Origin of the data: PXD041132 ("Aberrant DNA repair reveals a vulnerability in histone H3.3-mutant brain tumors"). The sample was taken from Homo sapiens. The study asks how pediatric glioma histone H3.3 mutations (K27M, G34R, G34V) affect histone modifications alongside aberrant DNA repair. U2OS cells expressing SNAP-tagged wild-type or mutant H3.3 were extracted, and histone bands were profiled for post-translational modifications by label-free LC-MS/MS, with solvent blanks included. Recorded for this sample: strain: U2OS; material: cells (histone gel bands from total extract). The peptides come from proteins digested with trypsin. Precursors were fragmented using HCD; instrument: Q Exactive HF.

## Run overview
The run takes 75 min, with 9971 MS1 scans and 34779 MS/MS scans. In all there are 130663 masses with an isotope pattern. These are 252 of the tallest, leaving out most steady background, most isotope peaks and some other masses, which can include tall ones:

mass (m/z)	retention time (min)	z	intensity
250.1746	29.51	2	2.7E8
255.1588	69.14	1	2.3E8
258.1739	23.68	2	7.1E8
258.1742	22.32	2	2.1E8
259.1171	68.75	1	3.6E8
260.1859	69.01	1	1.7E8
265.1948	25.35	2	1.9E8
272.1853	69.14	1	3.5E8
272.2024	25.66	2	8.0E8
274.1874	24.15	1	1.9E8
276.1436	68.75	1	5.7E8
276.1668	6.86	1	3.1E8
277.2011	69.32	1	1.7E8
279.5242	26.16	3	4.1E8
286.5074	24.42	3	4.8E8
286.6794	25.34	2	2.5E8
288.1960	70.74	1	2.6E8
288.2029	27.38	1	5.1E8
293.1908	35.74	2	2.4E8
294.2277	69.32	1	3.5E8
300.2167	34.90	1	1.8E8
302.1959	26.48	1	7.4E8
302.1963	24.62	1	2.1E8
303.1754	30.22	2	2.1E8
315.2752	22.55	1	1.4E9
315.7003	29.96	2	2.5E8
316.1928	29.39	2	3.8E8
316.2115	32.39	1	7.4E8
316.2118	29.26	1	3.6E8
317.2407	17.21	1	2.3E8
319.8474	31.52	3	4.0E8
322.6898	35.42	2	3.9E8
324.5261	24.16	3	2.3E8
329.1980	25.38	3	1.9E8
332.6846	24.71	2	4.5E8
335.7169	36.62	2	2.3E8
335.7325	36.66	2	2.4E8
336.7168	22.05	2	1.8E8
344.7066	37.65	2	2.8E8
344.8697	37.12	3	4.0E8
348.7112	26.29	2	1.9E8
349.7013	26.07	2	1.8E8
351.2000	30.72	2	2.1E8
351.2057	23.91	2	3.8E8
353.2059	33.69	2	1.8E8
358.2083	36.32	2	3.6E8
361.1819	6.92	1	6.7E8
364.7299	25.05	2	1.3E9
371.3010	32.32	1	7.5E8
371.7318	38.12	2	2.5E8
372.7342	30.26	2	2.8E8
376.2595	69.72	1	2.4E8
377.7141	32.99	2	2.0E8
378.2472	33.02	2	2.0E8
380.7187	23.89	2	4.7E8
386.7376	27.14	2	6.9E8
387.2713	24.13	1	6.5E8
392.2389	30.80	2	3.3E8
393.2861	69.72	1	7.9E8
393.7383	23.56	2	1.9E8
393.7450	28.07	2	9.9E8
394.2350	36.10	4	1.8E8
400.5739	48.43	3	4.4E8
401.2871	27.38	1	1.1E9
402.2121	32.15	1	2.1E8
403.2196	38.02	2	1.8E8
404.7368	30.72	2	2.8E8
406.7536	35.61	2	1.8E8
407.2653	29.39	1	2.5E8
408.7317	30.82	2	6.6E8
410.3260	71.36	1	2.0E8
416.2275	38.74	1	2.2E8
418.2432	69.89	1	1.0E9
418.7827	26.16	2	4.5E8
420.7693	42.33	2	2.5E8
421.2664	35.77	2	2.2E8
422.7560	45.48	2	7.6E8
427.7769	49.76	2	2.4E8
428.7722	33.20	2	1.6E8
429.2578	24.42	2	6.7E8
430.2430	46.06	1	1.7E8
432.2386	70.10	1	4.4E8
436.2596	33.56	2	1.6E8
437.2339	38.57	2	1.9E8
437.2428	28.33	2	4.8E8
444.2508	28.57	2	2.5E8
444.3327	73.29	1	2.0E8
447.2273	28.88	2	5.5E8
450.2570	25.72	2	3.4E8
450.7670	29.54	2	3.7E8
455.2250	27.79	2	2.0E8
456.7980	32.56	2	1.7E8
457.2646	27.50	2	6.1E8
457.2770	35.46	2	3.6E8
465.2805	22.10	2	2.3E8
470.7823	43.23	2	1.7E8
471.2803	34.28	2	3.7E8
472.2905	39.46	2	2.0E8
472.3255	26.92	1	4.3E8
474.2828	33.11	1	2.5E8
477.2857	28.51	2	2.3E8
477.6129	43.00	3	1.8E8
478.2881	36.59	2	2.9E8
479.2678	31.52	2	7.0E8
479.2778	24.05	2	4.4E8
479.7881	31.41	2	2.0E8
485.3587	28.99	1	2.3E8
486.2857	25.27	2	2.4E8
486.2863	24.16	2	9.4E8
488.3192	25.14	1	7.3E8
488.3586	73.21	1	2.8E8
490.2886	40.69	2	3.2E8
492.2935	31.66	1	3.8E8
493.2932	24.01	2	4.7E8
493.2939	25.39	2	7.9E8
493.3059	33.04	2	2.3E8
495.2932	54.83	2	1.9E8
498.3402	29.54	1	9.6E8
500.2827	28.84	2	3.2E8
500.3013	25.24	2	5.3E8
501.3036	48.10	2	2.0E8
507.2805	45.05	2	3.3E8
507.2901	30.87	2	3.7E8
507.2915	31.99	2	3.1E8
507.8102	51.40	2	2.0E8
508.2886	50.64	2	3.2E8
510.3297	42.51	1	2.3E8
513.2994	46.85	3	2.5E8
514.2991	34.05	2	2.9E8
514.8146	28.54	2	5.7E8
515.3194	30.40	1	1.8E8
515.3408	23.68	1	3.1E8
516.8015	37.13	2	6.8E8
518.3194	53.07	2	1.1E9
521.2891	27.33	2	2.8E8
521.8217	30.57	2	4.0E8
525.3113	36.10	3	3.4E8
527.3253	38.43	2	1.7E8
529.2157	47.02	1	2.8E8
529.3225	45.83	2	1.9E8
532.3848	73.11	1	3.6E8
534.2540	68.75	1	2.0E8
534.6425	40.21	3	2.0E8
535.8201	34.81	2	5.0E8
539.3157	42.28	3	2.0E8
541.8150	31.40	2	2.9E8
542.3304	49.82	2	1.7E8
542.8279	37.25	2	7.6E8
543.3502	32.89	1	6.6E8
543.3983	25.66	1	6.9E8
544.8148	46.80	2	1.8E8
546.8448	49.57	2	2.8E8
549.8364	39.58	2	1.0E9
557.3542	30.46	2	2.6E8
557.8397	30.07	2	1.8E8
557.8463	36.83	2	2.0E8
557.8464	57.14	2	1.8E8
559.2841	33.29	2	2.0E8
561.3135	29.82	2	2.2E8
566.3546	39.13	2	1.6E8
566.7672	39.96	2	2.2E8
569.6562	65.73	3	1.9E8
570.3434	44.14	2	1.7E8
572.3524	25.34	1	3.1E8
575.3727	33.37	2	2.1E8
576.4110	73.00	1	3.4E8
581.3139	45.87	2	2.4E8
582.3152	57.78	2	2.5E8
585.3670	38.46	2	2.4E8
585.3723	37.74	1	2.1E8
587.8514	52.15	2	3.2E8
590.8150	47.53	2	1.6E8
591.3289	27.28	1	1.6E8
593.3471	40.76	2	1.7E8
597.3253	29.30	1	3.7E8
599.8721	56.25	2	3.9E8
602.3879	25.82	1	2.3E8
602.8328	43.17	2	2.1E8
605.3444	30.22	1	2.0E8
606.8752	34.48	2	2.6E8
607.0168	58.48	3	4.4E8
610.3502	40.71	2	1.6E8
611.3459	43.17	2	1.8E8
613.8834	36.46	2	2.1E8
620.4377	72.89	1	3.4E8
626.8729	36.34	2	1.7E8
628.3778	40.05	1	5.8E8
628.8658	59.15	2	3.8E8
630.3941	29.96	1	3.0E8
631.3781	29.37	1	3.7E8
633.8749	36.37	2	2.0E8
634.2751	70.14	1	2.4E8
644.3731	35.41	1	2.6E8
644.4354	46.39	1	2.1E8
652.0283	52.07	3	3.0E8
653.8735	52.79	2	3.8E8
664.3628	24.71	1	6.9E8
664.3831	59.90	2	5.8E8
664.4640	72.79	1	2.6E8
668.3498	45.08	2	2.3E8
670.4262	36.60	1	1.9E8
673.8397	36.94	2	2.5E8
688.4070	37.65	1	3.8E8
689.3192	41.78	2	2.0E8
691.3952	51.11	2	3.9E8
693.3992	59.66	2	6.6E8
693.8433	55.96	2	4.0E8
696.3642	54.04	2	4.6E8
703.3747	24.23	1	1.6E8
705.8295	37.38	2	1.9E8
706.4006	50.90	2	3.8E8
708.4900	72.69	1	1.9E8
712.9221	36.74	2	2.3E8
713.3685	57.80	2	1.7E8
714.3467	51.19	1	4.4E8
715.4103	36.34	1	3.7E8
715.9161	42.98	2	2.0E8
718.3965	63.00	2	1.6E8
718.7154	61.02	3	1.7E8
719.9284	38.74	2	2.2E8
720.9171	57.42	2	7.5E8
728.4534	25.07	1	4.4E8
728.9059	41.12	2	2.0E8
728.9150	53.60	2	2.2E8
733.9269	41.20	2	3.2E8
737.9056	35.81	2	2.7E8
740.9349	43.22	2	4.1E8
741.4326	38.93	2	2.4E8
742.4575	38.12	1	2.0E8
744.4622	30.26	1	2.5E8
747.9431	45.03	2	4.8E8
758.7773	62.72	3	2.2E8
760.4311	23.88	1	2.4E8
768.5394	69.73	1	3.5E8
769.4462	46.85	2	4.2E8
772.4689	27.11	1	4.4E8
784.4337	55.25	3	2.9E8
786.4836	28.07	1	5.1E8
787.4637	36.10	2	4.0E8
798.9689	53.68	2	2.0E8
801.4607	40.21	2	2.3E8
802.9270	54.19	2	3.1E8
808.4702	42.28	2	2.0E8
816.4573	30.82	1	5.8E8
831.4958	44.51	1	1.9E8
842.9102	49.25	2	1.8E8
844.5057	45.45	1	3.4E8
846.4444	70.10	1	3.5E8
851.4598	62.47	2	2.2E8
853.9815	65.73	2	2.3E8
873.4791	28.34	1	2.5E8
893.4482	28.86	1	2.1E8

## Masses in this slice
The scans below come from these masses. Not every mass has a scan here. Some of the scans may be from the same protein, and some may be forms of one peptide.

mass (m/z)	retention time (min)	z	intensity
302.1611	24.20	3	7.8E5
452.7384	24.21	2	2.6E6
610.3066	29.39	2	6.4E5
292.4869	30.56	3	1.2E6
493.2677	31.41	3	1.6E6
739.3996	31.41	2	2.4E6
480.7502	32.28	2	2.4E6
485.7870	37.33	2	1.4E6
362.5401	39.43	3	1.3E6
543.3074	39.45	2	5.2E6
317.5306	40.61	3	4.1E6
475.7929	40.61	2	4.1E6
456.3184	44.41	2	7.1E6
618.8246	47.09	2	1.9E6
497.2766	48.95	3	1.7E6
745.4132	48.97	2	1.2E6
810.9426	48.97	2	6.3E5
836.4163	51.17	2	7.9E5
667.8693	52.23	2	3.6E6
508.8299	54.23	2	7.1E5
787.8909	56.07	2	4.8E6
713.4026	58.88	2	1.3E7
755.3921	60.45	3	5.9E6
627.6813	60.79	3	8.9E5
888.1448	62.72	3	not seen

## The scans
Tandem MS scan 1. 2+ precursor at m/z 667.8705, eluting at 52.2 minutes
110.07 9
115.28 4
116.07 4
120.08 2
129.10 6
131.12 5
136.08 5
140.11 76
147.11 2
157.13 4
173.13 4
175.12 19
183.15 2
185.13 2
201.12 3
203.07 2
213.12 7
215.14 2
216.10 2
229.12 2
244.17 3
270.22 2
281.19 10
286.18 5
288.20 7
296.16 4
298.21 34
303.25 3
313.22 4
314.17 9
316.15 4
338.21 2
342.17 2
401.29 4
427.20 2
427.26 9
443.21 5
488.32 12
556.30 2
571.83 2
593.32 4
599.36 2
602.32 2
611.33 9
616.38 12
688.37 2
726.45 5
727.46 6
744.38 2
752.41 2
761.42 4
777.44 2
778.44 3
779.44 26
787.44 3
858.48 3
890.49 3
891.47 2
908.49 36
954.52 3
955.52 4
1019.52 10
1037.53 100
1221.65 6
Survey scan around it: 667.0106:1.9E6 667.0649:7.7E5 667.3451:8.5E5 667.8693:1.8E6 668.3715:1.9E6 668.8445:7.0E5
Fragment ions:
Imm-Y	136.08
int SL-28	173.13
y1	175.12
int SL	201.12
int QS	216.10
a2	270.22
b2-17	281.19
int K[Propionyl]E-28	286.18
y2	288.20
int K[Propionyl]E-18	296.16
b2	298.21
int K[Propionyl]E	314.17
y3	401.29
b3	427.26
int K[Propionyl]EE	443.21
y4	488.32
b4	556.30
y5-17	599.36
y9-18(2+)	602.32
y9(2+)	611.33
y5	616.38
y6	779.44
y7	908.49
y8-18	1019.52
y8	1037.53
y9	1221.65
Likeliest peptide: LK[Propionyl]EEYQSLIR (high)
Source protein: Ubiquitin-fold modifier-conjugating enzyme 1 (UFC1, Q9Y3C8)

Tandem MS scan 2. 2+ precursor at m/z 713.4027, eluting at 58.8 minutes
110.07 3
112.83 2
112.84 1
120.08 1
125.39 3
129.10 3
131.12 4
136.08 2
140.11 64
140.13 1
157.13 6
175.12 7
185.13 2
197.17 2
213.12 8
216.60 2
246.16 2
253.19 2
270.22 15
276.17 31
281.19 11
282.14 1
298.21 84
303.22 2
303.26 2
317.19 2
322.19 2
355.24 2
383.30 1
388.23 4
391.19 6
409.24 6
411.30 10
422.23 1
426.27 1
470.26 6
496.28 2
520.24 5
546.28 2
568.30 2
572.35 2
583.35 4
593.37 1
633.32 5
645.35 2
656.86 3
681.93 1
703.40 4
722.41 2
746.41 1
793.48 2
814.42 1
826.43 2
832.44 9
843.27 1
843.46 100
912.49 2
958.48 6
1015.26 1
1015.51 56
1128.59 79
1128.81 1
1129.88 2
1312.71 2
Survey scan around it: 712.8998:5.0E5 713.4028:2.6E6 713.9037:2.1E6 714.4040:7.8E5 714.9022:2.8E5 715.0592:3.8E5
Fragment ions:
y1	175.12
a2	270.22
y2	276.17
b2-17	281.19
b2	298.21
int K[Propionyl]IG	355.24
a3	383.30
y3	391.19
b3	411.30
y7(2+)	422.23
int K[Propionyl]IGD	470.26
y4	520.24
int PLLED	568.30
b5	583.35
y5	633.32
y11(2+)	656.86
y6	746.41
b7	793.48
y7-17	826.43
y7	843.46
y8	958.48
y9	1015.51
y10	1128.59
y11	1312.71
Likeliest peptide: IK[Propionyl]IGDPLLEDTR (high)
Source protein: 4-trimethylaminobutyraldehyde dehydrogenase (ALDH9A1, P49189)

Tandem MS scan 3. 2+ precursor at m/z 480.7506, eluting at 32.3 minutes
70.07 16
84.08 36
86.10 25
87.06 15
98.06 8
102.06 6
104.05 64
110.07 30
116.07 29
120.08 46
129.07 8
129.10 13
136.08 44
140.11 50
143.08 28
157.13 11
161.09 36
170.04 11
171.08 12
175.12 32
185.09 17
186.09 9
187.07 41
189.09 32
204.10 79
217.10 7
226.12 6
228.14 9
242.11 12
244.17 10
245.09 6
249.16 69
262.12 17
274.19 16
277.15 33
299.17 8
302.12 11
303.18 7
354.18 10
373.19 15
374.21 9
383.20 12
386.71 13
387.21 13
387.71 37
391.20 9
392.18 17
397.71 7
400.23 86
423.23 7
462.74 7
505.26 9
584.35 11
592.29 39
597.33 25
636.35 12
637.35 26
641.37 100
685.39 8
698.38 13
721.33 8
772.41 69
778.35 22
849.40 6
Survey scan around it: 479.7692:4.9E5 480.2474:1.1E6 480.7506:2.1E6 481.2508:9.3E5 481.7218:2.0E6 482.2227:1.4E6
Fragment ions:
Imm-P	70.07
Imm-M	104.05
a2	161.09
b2-18	171.08
y1	175.12
b2	189.09
b3-18	302.12
y2	303.18
int MGK[Propionyl]	373.19
y3-17	383.20
y6(2+)	386.71
y3	400.23
y4	584.35
y5	641.37
y6	772.41
Likeliest peptide: STMGK[Propionyl]PQR (high)
Source protein: Large ribosomal subunit protein uL1 (RPL10A, P62906)

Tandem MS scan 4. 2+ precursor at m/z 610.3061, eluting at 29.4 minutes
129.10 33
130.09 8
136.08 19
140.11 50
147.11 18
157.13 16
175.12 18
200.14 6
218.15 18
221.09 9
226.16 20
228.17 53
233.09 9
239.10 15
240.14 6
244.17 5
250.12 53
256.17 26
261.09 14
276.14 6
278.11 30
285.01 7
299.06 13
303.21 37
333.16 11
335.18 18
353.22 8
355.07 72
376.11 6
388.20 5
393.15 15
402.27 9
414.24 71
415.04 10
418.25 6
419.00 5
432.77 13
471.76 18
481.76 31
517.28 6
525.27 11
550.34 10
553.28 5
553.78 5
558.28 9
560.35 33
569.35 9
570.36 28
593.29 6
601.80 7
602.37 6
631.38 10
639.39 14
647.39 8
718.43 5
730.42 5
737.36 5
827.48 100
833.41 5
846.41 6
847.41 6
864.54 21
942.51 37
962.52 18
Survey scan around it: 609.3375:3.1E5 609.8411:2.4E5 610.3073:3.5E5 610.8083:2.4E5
Fragment ions:
Imm-Y	136.08
y1	175.12
a2	250.12
b2-17	261.09
b2	278.11
y2	303.21
b3-17	376.11
b3	393.15
y6(2+)	414.24
y3	418.25
y7(2+)	471.76
int DPQK[Propionyl]	525.27
y8(2+)	553.28
y8(2+)+i	553.78
parent-17(2+)	601.80
y4	602.37
y5	730.42
y6	827.48
y7	942.51
Likeliest peptide: NYDPQK[Propionyl]DKR (high)
Source protein: Large ribosomal subunit protein uL1 (RPL10A, P62906)

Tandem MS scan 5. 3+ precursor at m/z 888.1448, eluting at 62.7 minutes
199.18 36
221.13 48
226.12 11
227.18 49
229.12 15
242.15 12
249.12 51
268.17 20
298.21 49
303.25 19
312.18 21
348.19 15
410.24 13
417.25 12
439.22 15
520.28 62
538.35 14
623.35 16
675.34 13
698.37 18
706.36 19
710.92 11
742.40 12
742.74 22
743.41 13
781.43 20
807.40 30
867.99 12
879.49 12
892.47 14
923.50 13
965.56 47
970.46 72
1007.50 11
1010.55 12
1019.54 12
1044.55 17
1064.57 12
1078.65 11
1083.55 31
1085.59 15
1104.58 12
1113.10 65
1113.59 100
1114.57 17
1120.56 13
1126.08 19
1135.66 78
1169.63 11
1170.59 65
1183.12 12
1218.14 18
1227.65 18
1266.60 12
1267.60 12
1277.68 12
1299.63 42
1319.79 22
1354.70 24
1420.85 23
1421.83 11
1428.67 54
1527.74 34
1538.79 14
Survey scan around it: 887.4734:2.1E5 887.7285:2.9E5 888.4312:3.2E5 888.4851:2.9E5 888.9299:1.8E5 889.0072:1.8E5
Fragment ions:
a2	199.18
b2	227.18
b3	298.21
int ALY	348.19
y4	520.28
y5	706.36
y7	892.47
y15(2+)	923.50
y8	1007.50
b9	1010.55
y17(2+)	1044.55
y9	1120.56
y18(2+)	1126.08
y20(2+)	1218.14
y11	1354.70
y12	1538.79
Likeliest peptide: LLALYNQGHIK[Propionyl]PHIDSVWPFEK selected as M+1 (high)
Source protein: Synaptic vesicle membrane protein VAT-1 homolog (VAT1, Q99536)

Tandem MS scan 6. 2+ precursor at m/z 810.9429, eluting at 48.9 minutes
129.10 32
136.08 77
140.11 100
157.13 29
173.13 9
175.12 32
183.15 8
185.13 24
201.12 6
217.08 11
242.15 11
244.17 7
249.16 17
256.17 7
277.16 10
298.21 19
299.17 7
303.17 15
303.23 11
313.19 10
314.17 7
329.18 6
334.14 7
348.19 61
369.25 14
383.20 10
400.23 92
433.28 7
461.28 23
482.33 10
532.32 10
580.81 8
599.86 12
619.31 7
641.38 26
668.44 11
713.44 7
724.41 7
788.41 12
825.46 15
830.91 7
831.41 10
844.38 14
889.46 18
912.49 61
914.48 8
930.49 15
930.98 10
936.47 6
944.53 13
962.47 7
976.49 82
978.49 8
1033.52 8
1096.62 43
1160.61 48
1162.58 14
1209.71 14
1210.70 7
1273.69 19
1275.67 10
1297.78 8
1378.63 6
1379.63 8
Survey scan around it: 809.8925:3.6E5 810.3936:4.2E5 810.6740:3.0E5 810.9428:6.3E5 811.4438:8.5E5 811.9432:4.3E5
Relative to scan 3, the neutral mass is about 660.38 Da heavier. The peaks in common include that scan's y1, y3 and y5.
Fragment ions:
Imm-Y	136.08
a2	157.13
y1	175.12
b2	185.13
int GK[Propionyl]	242.15
int LY-28	249.16
int LY	277.16
int IK[Propionyl]	298.21
b3	348.19
y3-17	383.20
y3	400.23
a4	433.28
b4	461.28
y9(2+)	580.81
y5	641.38
y6-64	724.41
y6	788.41
y7-64	825.46
y7	889.46
y8-64	912.49
y8	976.49
y9-64	1096.62
y9	1160.61
y10	1273.69
Likeliest peptide: ALYIK[Propionyl]STM[Oxidation]GK[Propionyl]PQR (high)
Source protein: Large ribosomal subunit protein uL1 (RPL10A, P62906)

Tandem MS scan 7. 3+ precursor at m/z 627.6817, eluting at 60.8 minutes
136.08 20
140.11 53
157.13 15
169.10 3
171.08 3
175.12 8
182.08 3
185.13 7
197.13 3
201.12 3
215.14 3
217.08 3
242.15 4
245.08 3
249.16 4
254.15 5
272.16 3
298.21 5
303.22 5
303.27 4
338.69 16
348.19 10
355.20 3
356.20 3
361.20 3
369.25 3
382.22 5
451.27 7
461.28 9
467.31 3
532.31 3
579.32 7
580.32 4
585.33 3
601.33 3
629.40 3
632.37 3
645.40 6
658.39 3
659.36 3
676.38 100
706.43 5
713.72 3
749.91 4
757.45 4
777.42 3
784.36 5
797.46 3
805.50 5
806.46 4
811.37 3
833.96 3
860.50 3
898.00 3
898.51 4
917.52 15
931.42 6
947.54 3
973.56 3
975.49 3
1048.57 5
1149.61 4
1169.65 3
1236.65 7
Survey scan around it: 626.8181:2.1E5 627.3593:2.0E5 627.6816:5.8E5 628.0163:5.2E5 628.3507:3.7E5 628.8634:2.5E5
Against scan 6, the neutral mass is about 260.15 Da heavier. The peaks in common include that scan's b2, b3 and b4. Moved by the same mass: that scan's y6 to 1048.57 (y8 here), y7 to 1149.61 (y9 here), y8 to 1236.65 (y10 here).
Fragment ions:
Imm-Y	136.08
a2	157.13
y1	182.08
b2	185.13
int GK[Propionyl]	242.15
int K[Propionyl]S-18	254.15
int K[Propionyl]S	272.16
int IK[Propionyl]	298.21
y5(2+)	338.69
b3	348.19
int PQR	382.22
y3	451.27
b4	461.28
y4	579.32
b5	645.40
y5-17	659.36
y5	676.38
y6	860.50
y7	917.52
y8	1048.57
y9	1149.61
y10	1236.65
Likeliest peptide: ALYIK[Propionyl]STMGK[Propionyl]PQRLY (high)
Source protein: Large ribosomal subunit protein uL1 (RPL10A, P62906)

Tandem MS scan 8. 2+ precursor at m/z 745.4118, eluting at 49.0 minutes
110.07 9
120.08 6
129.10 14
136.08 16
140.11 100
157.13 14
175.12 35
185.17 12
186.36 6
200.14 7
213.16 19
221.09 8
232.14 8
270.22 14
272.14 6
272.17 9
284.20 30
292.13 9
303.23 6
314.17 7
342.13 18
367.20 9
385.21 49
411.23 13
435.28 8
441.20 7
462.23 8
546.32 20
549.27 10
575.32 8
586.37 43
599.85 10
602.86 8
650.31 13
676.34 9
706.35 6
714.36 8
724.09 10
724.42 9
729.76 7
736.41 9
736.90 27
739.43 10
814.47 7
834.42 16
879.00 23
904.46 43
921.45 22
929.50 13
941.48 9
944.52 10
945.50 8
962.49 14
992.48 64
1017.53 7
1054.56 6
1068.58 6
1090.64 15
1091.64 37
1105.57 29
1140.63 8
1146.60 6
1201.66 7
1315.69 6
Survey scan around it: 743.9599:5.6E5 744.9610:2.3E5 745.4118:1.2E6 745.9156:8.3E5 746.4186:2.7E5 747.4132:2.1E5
Fragment ions:
Imm-Y	136.08
y1	175.12
b2	221.09
y2-17	272.14
b3	292.13
y4	586.37
y9(2+)	599.85
b6	676.34
parent-18(2+)	736.41
parent-17(2+)	736.90
y6	814.47
b8	904.46
y7	929.50
b9	1017.53
y8-17	1068.58
b10	1201.66
b11	1315.69
Likeliest peptide: YGAIRDIDLK[Propionyl]NR (high)
Source protein: Serine/arginine-rich splicing factor 1 (SRSF1, Q07955)

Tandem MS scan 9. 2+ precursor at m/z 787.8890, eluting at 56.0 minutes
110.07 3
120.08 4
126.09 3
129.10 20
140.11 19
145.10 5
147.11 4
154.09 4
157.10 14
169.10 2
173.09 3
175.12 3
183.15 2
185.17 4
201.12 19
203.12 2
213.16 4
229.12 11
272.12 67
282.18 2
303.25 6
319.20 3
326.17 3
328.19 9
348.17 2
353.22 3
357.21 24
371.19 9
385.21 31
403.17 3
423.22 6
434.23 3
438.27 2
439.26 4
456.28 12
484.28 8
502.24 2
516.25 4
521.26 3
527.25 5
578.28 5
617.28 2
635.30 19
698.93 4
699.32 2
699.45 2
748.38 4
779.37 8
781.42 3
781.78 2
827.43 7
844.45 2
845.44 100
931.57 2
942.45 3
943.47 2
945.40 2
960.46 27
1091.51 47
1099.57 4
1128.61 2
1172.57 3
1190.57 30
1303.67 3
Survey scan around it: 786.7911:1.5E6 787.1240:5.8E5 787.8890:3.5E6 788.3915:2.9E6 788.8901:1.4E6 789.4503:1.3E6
Fragment ions:
a2	129.10
int TA-28	145.10
y1	147.11
b2	157.10
int TA	173.09
int IV-28	185.17
y2-17	201.12
int IV	213.16
int DI	229.12
b3	272.12
y3	319.20
int DPL	326.17
int VDI	328.19
a4	357.21
b4	385.21
y9(2+)	423.22
y4	434.23
a5	456.28
b5	484.28
y5	521.26
int PLGGSD	527.25
y6	578.28
y7-18	617.28
y7	635.30
y8	748.38
parent-17(2+)	779.37
y9-18	827.43
y9	845.44
y10-18	942.45
y10	960.46
y11	1091.51
y12-18	1172.57
y12	1190.57
y13	1303.67
Likeliest peptide: GVDIVMDPLGGSDTAK (very high)
Source protein: Synaptic vesicle membrane protein VAT-1 homolog (VAT1, Q99536)

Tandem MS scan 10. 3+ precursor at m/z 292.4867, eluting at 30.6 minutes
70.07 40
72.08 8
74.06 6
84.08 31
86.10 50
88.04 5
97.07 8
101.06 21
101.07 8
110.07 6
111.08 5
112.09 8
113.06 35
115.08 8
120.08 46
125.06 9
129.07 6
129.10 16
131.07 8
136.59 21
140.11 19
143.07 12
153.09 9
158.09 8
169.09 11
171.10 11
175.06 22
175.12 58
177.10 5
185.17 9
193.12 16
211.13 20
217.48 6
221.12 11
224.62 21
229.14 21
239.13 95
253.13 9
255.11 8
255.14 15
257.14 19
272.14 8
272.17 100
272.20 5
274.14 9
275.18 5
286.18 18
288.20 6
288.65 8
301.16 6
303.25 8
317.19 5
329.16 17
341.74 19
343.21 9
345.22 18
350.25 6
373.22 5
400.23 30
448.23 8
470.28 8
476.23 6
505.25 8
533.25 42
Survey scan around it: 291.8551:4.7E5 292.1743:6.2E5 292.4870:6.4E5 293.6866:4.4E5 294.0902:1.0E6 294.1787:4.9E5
Fragment ions:
Imm-P	70.07
a1	88.04
Imm-R-17	112.09
Imm-F	120.08
y2(2+)	136.59
y1-17	158.09
y1	175.12
b2-17	255.11
y2-17	255.14
b2	272.14
y2	272.17
a3	301.16
b3	329.16
y3	343.21
y4	400.23
a4	448.23
b4	476.23
a5	505.25
b5	533.25
Likeliest peptide: DRGFGAPR (very high)
Source protein: Probable ATP-dependent RNA helicase DDX5 (DDX5, P17844)

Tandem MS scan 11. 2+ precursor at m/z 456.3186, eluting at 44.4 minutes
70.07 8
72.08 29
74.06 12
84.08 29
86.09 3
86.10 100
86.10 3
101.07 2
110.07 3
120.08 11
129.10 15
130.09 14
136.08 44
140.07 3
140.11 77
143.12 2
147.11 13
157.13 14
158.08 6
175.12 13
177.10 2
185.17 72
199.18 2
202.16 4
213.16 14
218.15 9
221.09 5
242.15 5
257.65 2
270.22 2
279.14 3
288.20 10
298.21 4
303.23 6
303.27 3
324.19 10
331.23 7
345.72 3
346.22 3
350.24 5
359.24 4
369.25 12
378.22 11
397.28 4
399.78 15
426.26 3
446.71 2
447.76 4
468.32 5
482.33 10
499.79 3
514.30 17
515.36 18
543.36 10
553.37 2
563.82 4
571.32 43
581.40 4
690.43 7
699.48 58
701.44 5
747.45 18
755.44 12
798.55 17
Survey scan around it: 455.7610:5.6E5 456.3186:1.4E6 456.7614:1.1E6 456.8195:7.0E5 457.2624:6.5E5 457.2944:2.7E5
Fragment ions:
Imm-V	72.08
Imm-K-17	84.08
Imm-L/I	86.10
y1-18	129.10
y1-17	130.09
y1	147.11
a2	185.17
b2	213.16
y2	218.15
int K[Propionyl]L-28	270.22
int K[Propionyl]L	298.21
y3	331.23
y5(2+)	350.24
int K[Propionyl]K[Propionyl]	369.25
b3	397.28
y6(2+)	399.78
int VK[Propionyl]K[Propionyl]	468.32
int K[Propionyl]K[Propionyl]L	482.33
y4	515.36
int K[Propionyl]K[Propionyl]LA	553.37
b4	581.40
y5	699.48
y6	798.55
Likeliest peptide: LVK[Propionyl]K[Propionyl]LAK (high)
Source protein: Large ribosomal subunit protein uL1 (RPL10A, P62906) (or a close relative)

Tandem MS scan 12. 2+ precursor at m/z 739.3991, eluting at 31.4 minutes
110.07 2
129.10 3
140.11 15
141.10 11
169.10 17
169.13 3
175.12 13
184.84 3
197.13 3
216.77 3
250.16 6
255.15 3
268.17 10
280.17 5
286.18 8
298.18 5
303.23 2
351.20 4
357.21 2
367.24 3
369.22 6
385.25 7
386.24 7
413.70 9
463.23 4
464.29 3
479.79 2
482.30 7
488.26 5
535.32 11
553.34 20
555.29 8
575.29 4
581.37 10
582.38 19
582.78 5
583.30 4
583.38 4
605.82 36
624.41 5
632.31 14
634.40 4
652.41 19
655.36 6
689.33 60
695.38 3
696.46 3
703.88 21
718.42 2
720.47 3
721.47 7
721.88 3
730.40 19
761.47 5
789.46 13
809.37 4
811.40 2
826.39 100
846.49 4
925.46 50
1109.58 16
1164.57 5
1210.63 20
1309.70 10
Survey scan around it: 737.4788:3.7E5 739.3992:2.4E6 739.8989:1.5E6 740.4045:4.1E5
Fragment ions:
Imm-H	110.07
a2	141.10
b2	169.10
int PV-28	169.13
y1	175.12
int PV	197.13
b3-18	250.16
b3	268.17
int PVT-18	280.17
int TK[Propionyl]	286.18
int PVT	298.18
b4-18	351.20
int VTK[Propionyl]-18	367.24
b4	369.22
int VTK[Propionyl]	385.25
y9(2+)	413.70
y10(2+)	463.23
int PVTK[Propionyl]	482.30
y5	488.26
b5-18	535.32
b5	553.34
y11(2+)	555.29
y6	575.29
int PVTK[Propionyl]V	581.37
y12(2+)	605.82
a6	624.41
y7	632.31
b6-18	634.40
b6	652.41
y13(2+)	655.36
y8	689.33
y14(2+)	703.88
parent-18(2+)	730.40
a7	761.47
b7	789.46
y9-17	809.37
y9	826.39
b8	846.49
y10	925.46
y11	1109.58
y12	1210.63
y13	1309.70
Likeliest peptide: APVTK[Propionyl]VHGGSGGAQR (high)
Source protein: PDZ and LIM domain protein 3 (PDLIM3, Q53GG5)

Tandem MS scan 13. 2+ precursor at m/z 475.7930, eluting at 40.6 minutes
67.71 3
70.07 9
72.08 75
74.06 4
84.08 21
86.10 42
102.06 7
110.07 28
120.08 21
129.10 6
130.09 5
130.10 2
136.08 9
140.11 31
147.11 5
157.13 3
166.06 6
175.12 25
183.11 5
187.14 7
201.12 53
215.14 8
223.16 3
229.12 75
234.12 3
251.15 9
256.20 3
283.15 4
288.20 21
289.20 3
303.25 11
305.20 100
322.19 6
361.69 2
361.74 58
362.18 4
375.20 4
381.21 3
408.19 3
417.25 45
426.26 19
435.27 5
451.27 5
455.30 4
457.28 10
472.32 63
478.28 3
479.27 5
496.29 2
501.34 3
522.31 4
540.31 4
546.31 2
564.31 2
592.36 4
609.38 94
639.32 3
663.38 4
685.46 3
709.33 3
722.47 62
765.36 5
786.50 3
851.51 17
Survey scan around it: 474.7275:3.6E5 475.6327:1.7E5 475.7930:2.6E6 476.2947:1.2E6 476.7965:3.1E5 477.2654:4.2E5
Fragment ions:
Imm-V	72.08
Imm-L/I	86.10
Imm-E	102.06
Imm-H	110.07
y1	175.12
a2	201.12
int IH-28	223.16
b2	229.12
int IH	251.15
y2	288.20
y4(2+)	305.20
int HK[Propionyl]	322.19
y5(2+)	361.74
y6-18(2+)	417.25
y6(2+)	426.26
int IHK[Propionyl]	435.27
a4	451.27
y3-17	455.30
y3	472.32
b4	479.27
y4-17	592.36
y4	609.38
b5	663.38
y5	722.47
y6	851.51
Likeliest peptide: VEIHK[Propionyl]LR (high)
Source protein: Tax1-binding protein 3 (TAX1BP3, O14907)

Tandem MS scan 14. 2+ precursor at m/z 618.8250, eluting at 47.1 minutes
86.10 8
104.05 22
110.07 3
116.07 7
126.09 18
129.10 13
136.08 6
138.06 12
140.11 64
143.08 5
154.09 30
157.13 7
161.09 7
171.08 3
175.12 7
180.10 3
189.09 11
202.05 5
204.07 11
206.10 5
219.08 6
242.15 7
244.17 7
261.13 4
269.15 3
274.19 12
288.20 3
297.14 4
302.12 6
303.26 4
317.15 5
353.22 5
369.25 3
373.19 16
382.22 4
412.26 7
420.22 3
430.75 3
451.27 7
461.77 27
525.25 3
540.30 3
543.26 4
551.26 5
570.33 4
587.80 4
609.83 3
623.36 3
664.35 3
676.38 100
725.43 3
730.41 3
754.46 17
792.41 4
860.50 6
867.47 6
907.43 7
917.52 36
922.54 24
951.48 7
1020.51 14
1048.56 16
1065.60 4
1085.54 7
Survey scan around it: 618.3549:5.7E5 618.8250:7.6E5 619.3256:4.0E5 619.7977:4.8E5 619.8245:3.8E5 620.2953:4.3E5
Against scan 3, this peptide measures about 276.15 Da heavier. Recurring here: scan 3's b2. Moved by the same mass: that scan's y1 to 451.27 (y3 here), y3 to 676.38 (y5 here), y4 to 860.50 (y6 here), y5 to 917.52 (y7 here), y6 to 1048.56 (y8 here).
Fragment ions:
Imm-L/I	86.10
Imm-M	104.05
Imm-Y	136.08
a2	161.09
b2-18	171.08
b2	189.09
b3-18	302.12
int MGK[Propionyl]	373.19
int PQR	382.22
y6(2+)	430.75
y3	451.27
b5-18	543.26
y5	676.38
y6	860.50
y7	917.52
y8	1048.56
Likeliest peptide: STMGK[Propionyl]PQRLY (high)
Source protein: Large ribosomal subunit protein uL1 (RPL10A, P62906)

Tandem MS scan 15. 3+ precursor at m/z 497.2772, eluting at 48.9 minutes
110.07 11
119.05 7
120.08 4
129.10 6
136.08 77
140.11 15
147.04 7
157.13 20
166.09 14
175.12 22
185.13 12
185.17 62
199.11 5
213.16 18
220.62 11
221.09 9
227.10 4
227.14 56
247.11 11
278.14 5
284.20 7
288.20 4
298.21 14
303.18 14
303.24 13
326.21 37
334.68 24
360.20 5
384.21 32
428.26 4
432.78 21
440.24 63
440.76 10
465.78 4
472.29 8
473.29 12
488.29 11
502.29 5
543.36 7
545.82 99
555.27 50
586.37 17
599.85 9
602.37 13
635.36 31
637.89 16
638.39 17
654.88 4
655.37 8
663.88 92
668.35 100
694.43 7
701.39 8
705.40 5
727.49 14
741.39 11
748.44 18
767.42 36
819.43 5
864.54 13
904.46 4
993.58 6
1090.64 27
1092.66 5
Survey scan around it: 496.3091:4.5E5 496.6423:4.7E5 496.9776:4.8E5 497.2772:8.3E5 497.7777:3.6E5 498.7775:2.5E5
The same neutral mass as scan 8, at another charge and at about the same time. Recurring here: that scan's b2, b8, y1, y4 and y9(2+).
Fragment ions:
Imm-Y	136.08
y1	175.12
b2	221.09
y3	473.29
y4	586.37
y9(2+)	599.85
y10(2+)	635.36
y11-17(2+)	655.37
y11(2+)	663.88
y5	701.39
b8	904.46
Likeliest peptide: YGAIRDIDLK[Propionyl]NR (high)
Source protein: Serine/arginine-rich splicing factor 1 (SRSF1, Q07955)

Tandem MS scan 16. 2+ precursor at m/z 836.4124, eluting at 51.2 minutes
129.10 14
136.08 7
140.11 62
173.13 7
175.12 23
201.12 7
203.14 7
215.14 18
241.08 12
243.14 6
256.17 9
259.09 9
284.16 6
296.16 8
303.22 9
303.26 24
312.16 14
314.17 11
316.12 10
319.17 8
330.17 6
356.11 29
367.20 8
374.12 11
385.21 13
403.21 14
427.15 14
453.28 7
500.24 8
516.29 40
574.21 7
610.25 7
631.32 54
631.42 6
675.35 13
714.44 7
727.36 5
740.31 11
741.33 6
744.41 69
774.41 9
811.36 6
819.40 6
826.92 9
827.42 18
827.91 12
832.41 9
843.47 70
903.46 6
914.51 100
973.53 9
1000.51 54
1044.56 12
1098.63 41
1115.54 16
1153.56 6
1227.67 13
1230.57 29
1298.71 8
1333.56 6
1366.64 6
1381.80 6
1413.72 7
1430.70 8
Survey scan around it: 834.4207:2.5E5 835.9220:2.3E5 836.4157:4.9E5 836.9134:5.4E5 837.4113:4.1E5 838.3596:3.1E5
Fragment ions:
y1	175.12
b2-18	241.08
int K[Propionyl]A	256.17
b2	259.09
int EK[Propionyl]-18	296.16
int EK[Propionyl]	314.17
int EDA	316.12
b3-18	356.11
int AEK[Propionyl]-18	367.20
b3	374.12
int AEK[Propionyl]	385.21
y3	403.21
b4-18	427.15
int DAEK[Propionyl]	500.24
y4	516.29
b5	574.21
y5	631.32
y6-17	727.36
b6-18	740.31
y6	744.41
b7-18	811.36
parent-18(2+)	827.42
parent-17(2+)	827.91
y7	843.47
y8	914.51
y9	1098.63
y10	1227.67
y11	1298.71
b12-17	1366.64
y12	1413.72
Likeliest peptide: EEDAEK[Propionyl]AVIDLNNR (high)
Source protein: Splicing factor U2AF 35 kDa subunit (U2AF1, Q01081)

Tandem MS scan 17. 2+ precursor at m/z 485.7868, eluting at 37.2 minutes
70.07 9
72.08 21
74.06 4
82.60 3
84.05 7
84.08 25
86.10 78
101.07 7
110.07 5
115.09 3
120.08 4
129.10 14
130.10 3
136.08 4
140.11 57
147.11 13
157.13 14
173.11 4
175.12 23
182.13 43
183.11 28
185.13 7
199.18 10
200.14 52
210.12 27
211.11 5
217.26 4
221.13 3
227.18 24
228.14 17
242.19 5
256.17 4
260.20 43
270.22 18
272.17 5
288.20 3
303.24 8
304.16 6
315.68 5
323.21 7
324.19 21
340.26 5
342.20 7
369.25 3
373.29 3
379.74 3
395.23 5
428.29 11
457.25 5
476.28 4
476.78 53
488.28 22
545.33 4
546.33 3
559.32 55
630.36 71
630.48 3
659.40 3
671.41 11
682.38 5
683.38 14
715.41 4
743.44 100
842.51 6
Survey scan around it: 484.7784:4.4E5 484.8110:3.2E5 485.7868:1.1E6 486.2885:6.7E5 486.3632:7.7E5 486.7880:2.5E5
Fragment ions:
Imm-V	72.08
Imm-E-18	84.05
Imm-L/I	86.10
a1	101.07
int LA-28	157.13
y1	175.12
int LA	185.13
a2	200.14
b2-18	210.12
b2-17	211.11
b2	228.14
int AK[Propionyl]	256.17
y2	304.16
y5(2+)	315.68
b3-18	323.21
b3-17	324.19
b4-17	395.23
parent-18(2+)	476.78
y3	488.28
y4	559.32
y5	630.36
y6	743.44
y7	842.51
Likeliest peptide: QVLAAK[Propionyl]ER (high)
Source protein: Tumor protein D54 (TPD52L2, O43399)

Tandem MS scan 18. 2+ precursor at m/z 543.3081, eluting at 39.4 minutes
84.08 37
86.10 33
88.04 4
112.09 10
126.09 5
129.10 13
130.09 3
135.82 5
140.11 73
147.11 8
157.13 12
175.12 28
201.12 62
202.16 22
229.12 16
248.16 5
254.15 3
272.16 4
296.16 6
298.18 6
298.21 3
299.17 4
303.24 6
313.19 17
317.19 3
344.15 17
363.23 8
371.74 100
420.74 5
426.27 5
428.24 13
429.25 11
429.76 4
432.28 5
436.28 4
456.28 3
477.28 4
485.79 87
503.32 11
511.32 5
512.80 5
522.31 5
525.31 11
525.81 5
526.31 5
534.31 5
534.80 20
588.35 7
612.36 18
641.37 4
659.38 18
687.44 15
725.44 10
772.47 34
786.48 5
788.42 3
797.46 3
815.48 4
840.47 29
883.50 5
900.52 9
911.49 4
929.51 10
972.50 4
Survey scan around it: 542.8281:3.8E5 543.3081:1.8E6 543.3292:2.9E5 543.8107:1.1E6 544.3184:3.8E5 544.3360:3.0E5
Fragment ions:
Imm-L/I	86.10
a1	88.04
Imm-R-17	112.09
y1	175.12
a2	201.12
b2	229.12
int LK[Propionyl]	298.21
int K[Propionyl]N	299.17
b3	344.15
y5-17(2+)	363.23
y5(2+)	371.74
y6-17(2+)	420.74
y3-17	428.24
y6(2+)	429.25
y7-17(2+)	477.28
y7(2+)	485.79
parent-17(2+)	534.80
y4-17	612.36
y5-17	725.44
y6-17	840.47
a7	883.50
b7	911.49
Likeliest peptide: DIDLK[Propionyl]NRR (high)
Source protein: Serine/arginine-rich splicing factor 1 (SRSF1, Q07955)

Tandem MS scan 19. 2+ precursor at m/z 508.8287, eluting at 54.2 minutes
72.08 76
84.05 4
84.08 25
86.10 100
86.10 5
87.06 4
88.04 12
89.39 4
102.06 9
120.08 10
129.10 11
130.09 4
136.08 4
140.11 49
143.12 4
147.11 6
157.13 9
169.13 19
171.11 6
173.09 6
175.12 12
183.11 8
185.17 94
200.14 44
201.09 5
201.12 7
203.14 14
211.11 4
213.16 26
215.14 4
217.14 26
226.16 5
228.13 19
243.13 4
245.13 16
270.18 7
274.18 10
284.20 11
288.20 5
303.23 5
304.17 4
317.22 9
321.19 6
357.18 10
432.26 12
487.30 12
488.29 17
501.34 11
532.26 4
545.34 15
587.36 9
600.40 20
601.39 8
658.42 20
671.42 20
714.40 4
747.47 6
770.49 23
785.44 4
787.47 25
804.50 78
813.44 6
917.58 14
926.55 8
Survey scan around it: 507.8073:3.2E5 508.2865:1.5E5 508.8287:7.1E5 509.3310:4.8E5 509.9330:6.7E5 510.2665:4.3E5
Fragment ions:
Imm-V	72.08
Imm-K-17	84.08
Imm-L/I	86.10
Imm-F	120.08
y1-18	129.10
y1-17	130.09
int LG-28	143.12
y1	147.11
int LG	171.11
a2	185.17
y2-18	200.14
y2-17	201.12
b2	213.16
b3	270.18
int VK[Propionyl]	284.20
int GFV	304.17
y3	317.22
int GFVK[Propionyl]	488.29
y4	501.34
y7-17	787.47
y7	804.50
y8	917.58
Likeliest peptide: VLGFVK[Propionyl]VAK (high)
Source protein: 4-trimethylaminobutyraldehyde dehydrogenase (ALDH9A1, P49189)

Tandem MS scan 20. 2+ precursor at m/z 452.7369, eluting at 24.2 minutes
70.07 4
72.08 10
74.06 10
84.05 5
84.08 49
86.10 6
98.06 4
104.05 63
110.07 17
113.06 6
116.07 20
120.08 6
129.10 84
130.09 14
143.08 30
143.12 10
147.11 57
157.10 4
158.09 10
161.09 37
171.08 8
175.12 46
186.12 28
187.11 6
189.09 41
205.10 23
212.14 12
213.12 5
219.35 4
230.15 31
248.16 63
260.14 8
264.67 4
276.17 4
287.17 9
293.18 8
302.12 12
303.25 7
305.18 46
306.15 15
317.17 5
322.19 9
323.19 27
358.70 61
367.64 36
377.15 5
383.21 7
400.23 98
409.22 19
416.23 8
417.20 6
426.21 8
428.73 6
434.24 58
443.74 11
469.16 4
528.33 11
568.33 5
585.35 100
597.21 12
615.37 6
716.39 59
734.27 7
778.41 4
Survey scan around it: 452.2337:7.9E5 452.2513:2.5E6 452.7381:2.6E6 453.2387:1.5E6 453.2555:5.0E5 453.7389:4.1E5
Compared with scan 3, the neutral mass is about 56.03 Da lighter. The peaks in common include scan 3's b2, y1 and y3. Shifted by that mass, divided by the ion's charge: that scan's y4 to 528.33, y5 to 585.35, y6 to 716.39, y6(2+) to 358.70.
Fragment ions:
Imm-P	70.07
Imm-T	74.06
Imm-Q-17	84.05
Imm-K-17	84.08
Imm-M	104.05
y1-17	158.09
a2	161.09
b2-18	171.08
y1	175.12
int GK	186.12
b2	189.09
y4(2+)	264.67
y5(2+)	293.18
b3-18	302.12
int MGK	317.17
y6(2+)	358.70
b4	377.15
y3-17	383.21
y3	400.23
y7(2+)	409.22
parent-18(2+)	443.74
y4	528.33
y5-17	568.33
y5	585.35
y6	716.39
Likeliest peptide: STMGKPQR (very high)
Source protein: Large ribosomal subunit protein uL1 (RPL10A, P62906)

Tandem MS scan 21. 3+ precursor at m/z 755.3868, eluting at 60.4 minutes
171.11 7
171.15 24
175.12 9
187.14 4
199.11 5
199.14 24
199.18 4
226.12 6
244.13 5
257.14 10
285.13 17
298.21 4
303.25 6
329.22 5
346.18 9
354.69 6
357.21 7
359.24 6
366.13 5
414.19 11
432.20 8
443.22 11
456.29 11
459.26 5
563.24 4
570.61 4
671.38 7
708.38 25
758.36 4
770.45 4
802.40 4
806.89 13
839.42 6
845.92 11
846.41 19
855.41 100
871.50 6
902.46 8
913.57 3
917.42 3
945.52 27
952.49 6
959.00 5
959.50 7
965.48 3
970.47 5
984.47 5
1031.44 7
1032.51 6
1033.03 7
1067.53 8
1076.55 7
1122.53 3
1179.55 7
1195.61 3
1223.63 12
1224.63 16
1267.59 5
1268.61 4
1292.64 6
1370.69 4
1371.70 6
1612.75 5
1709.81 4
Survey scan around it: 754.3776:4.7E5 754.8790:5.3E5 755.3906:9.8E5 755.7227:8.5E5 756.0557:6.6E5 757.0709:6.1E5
Fragment ions:
a2	171.15
y1	175.12
b2	199.14
int VSG-18	226.12
int VSG	244.13
b3	298.21
int VSGL	357.21
y3	443.22
y12(2+)	758.36
y13(2+)	806.89
y14-18(2+)	846.41
y14(2+)	855.41
b17-18(2+)	902.46
y7	970.47
y9-17	1267.59
y13	1612.75
y14	1709.81
Likeliest peptide: VVVSGLPPSGSWQDLK[Propionyl]DHMR (very low)
Source protein: Serine/arginine-rich splicing factor 1 (SRSF1, Q07955), if the peptide is right

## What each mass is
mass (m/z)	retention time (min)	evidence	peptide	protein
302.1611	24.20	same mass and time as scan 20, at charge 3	STMGKPQR	RPL10A
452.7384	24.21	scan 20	STMGKPQR	RPL10A
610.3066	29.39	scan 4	NYDPQK[Propionyl]DKR	RPL10A
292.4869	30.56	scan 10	DRGFGAPR	DDX5
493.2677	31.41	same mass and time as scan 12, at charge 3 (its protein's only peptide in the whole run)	APVTK[Propionyl]VHGGSGGAQR	PDLIM3 (rests on one peptide)
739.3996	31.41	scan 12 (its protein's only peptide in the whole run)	APVTK[Propionyl]VHGGSGGAQR	PDLIM3 (rests on one peptide)
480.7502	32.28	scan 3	STMGK[Propionyl]PQR	RPL10A
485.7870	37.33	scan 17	QVLAAK[Propionyl]ER	TPD52L2
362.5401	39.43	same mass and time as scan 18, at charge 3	DIDLK[Propionyl]NRR	SRSF1
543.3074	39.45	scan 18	DIDLK[Propionyl]NRR	SRSF1
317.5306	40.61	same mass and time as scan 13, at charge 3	VEIHK[Propionyl]LR	TAX1BP3
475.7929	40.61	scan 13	VEIHK[Propionyl]LR	TAX1BP3
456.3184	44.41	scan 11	LVK[Propionyl]K[Propionyl]LAK	RPL10A (or a close relative)
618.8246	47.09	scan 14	STMGK[Propionyl]PQRLY	RPL10A
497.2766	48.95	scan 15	YGAIRDIDLK[Propionyl]NR	SRSF1
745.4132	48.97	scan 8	YGAIRDIDLK[Propionyl]NR	SRSF1
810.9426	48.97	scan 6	ALYIK[Propionyl]STM[Oxidation]GK[Propionyl]PQR	RPL10A
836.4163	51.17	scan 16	EEDAEK[Propionyl]AVIDLNNR	U2AF1
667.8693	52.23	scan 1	LK[Propionyl]EEYQSLIR	UFC1
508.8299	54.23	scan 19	VLGFVK[Propionyl]VAK	ALDH9A1
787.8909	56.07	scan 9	GVDIVMDPLGGSDTAK	VAT1
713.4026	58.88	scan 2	IK[Propionyl]IGDPLLEDTR	ALDH9A1
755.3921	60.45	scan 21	VVVSGLPPSGSWQDLK[Propionyl]DHMR (only a guess)	SRSF1, if the peptide is right
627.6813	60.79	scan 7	ALYIK[Propionyl]STMGK[Propionyl]PQRLY	RPL10A
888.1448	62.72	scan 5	LLALYNQGHIK[Propionyl]PHIDSVWPFEK selected as M+1	VAT1

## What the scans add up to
- Scans 2 and 19: 2 peptides of 4-trimethylaminobutyraldehyde dehydrogenase (ALDH9A1, P49189). These scans cover residues 315-326 and 339-347 of its 494 residues.
- Scans 3, 4, 6, 7, 11, 14 and 20: 6 peptides of Large ribosomal subunit protein uL1 (RPL10A, P62906). These scans cover residues 40-48, 99-105 and 203-217 of its 217 residues. 1 of the peptides could also come from a close relative.
- Scans 5 and 9: 2 peptides of Synaptic vesicle membrane protein VAT-1 homolog (VAT1, Q99536). These scans cover residues 256-271 and 345-366 of its 393 residues.
- Scans 8, 15 and 18: 2 peptides of Serine/arginine-rich splicing factor 1 (SRSF1, Q07955). These scans cover residues 39-51 of its 248 residues. Scan 21 may belong here too.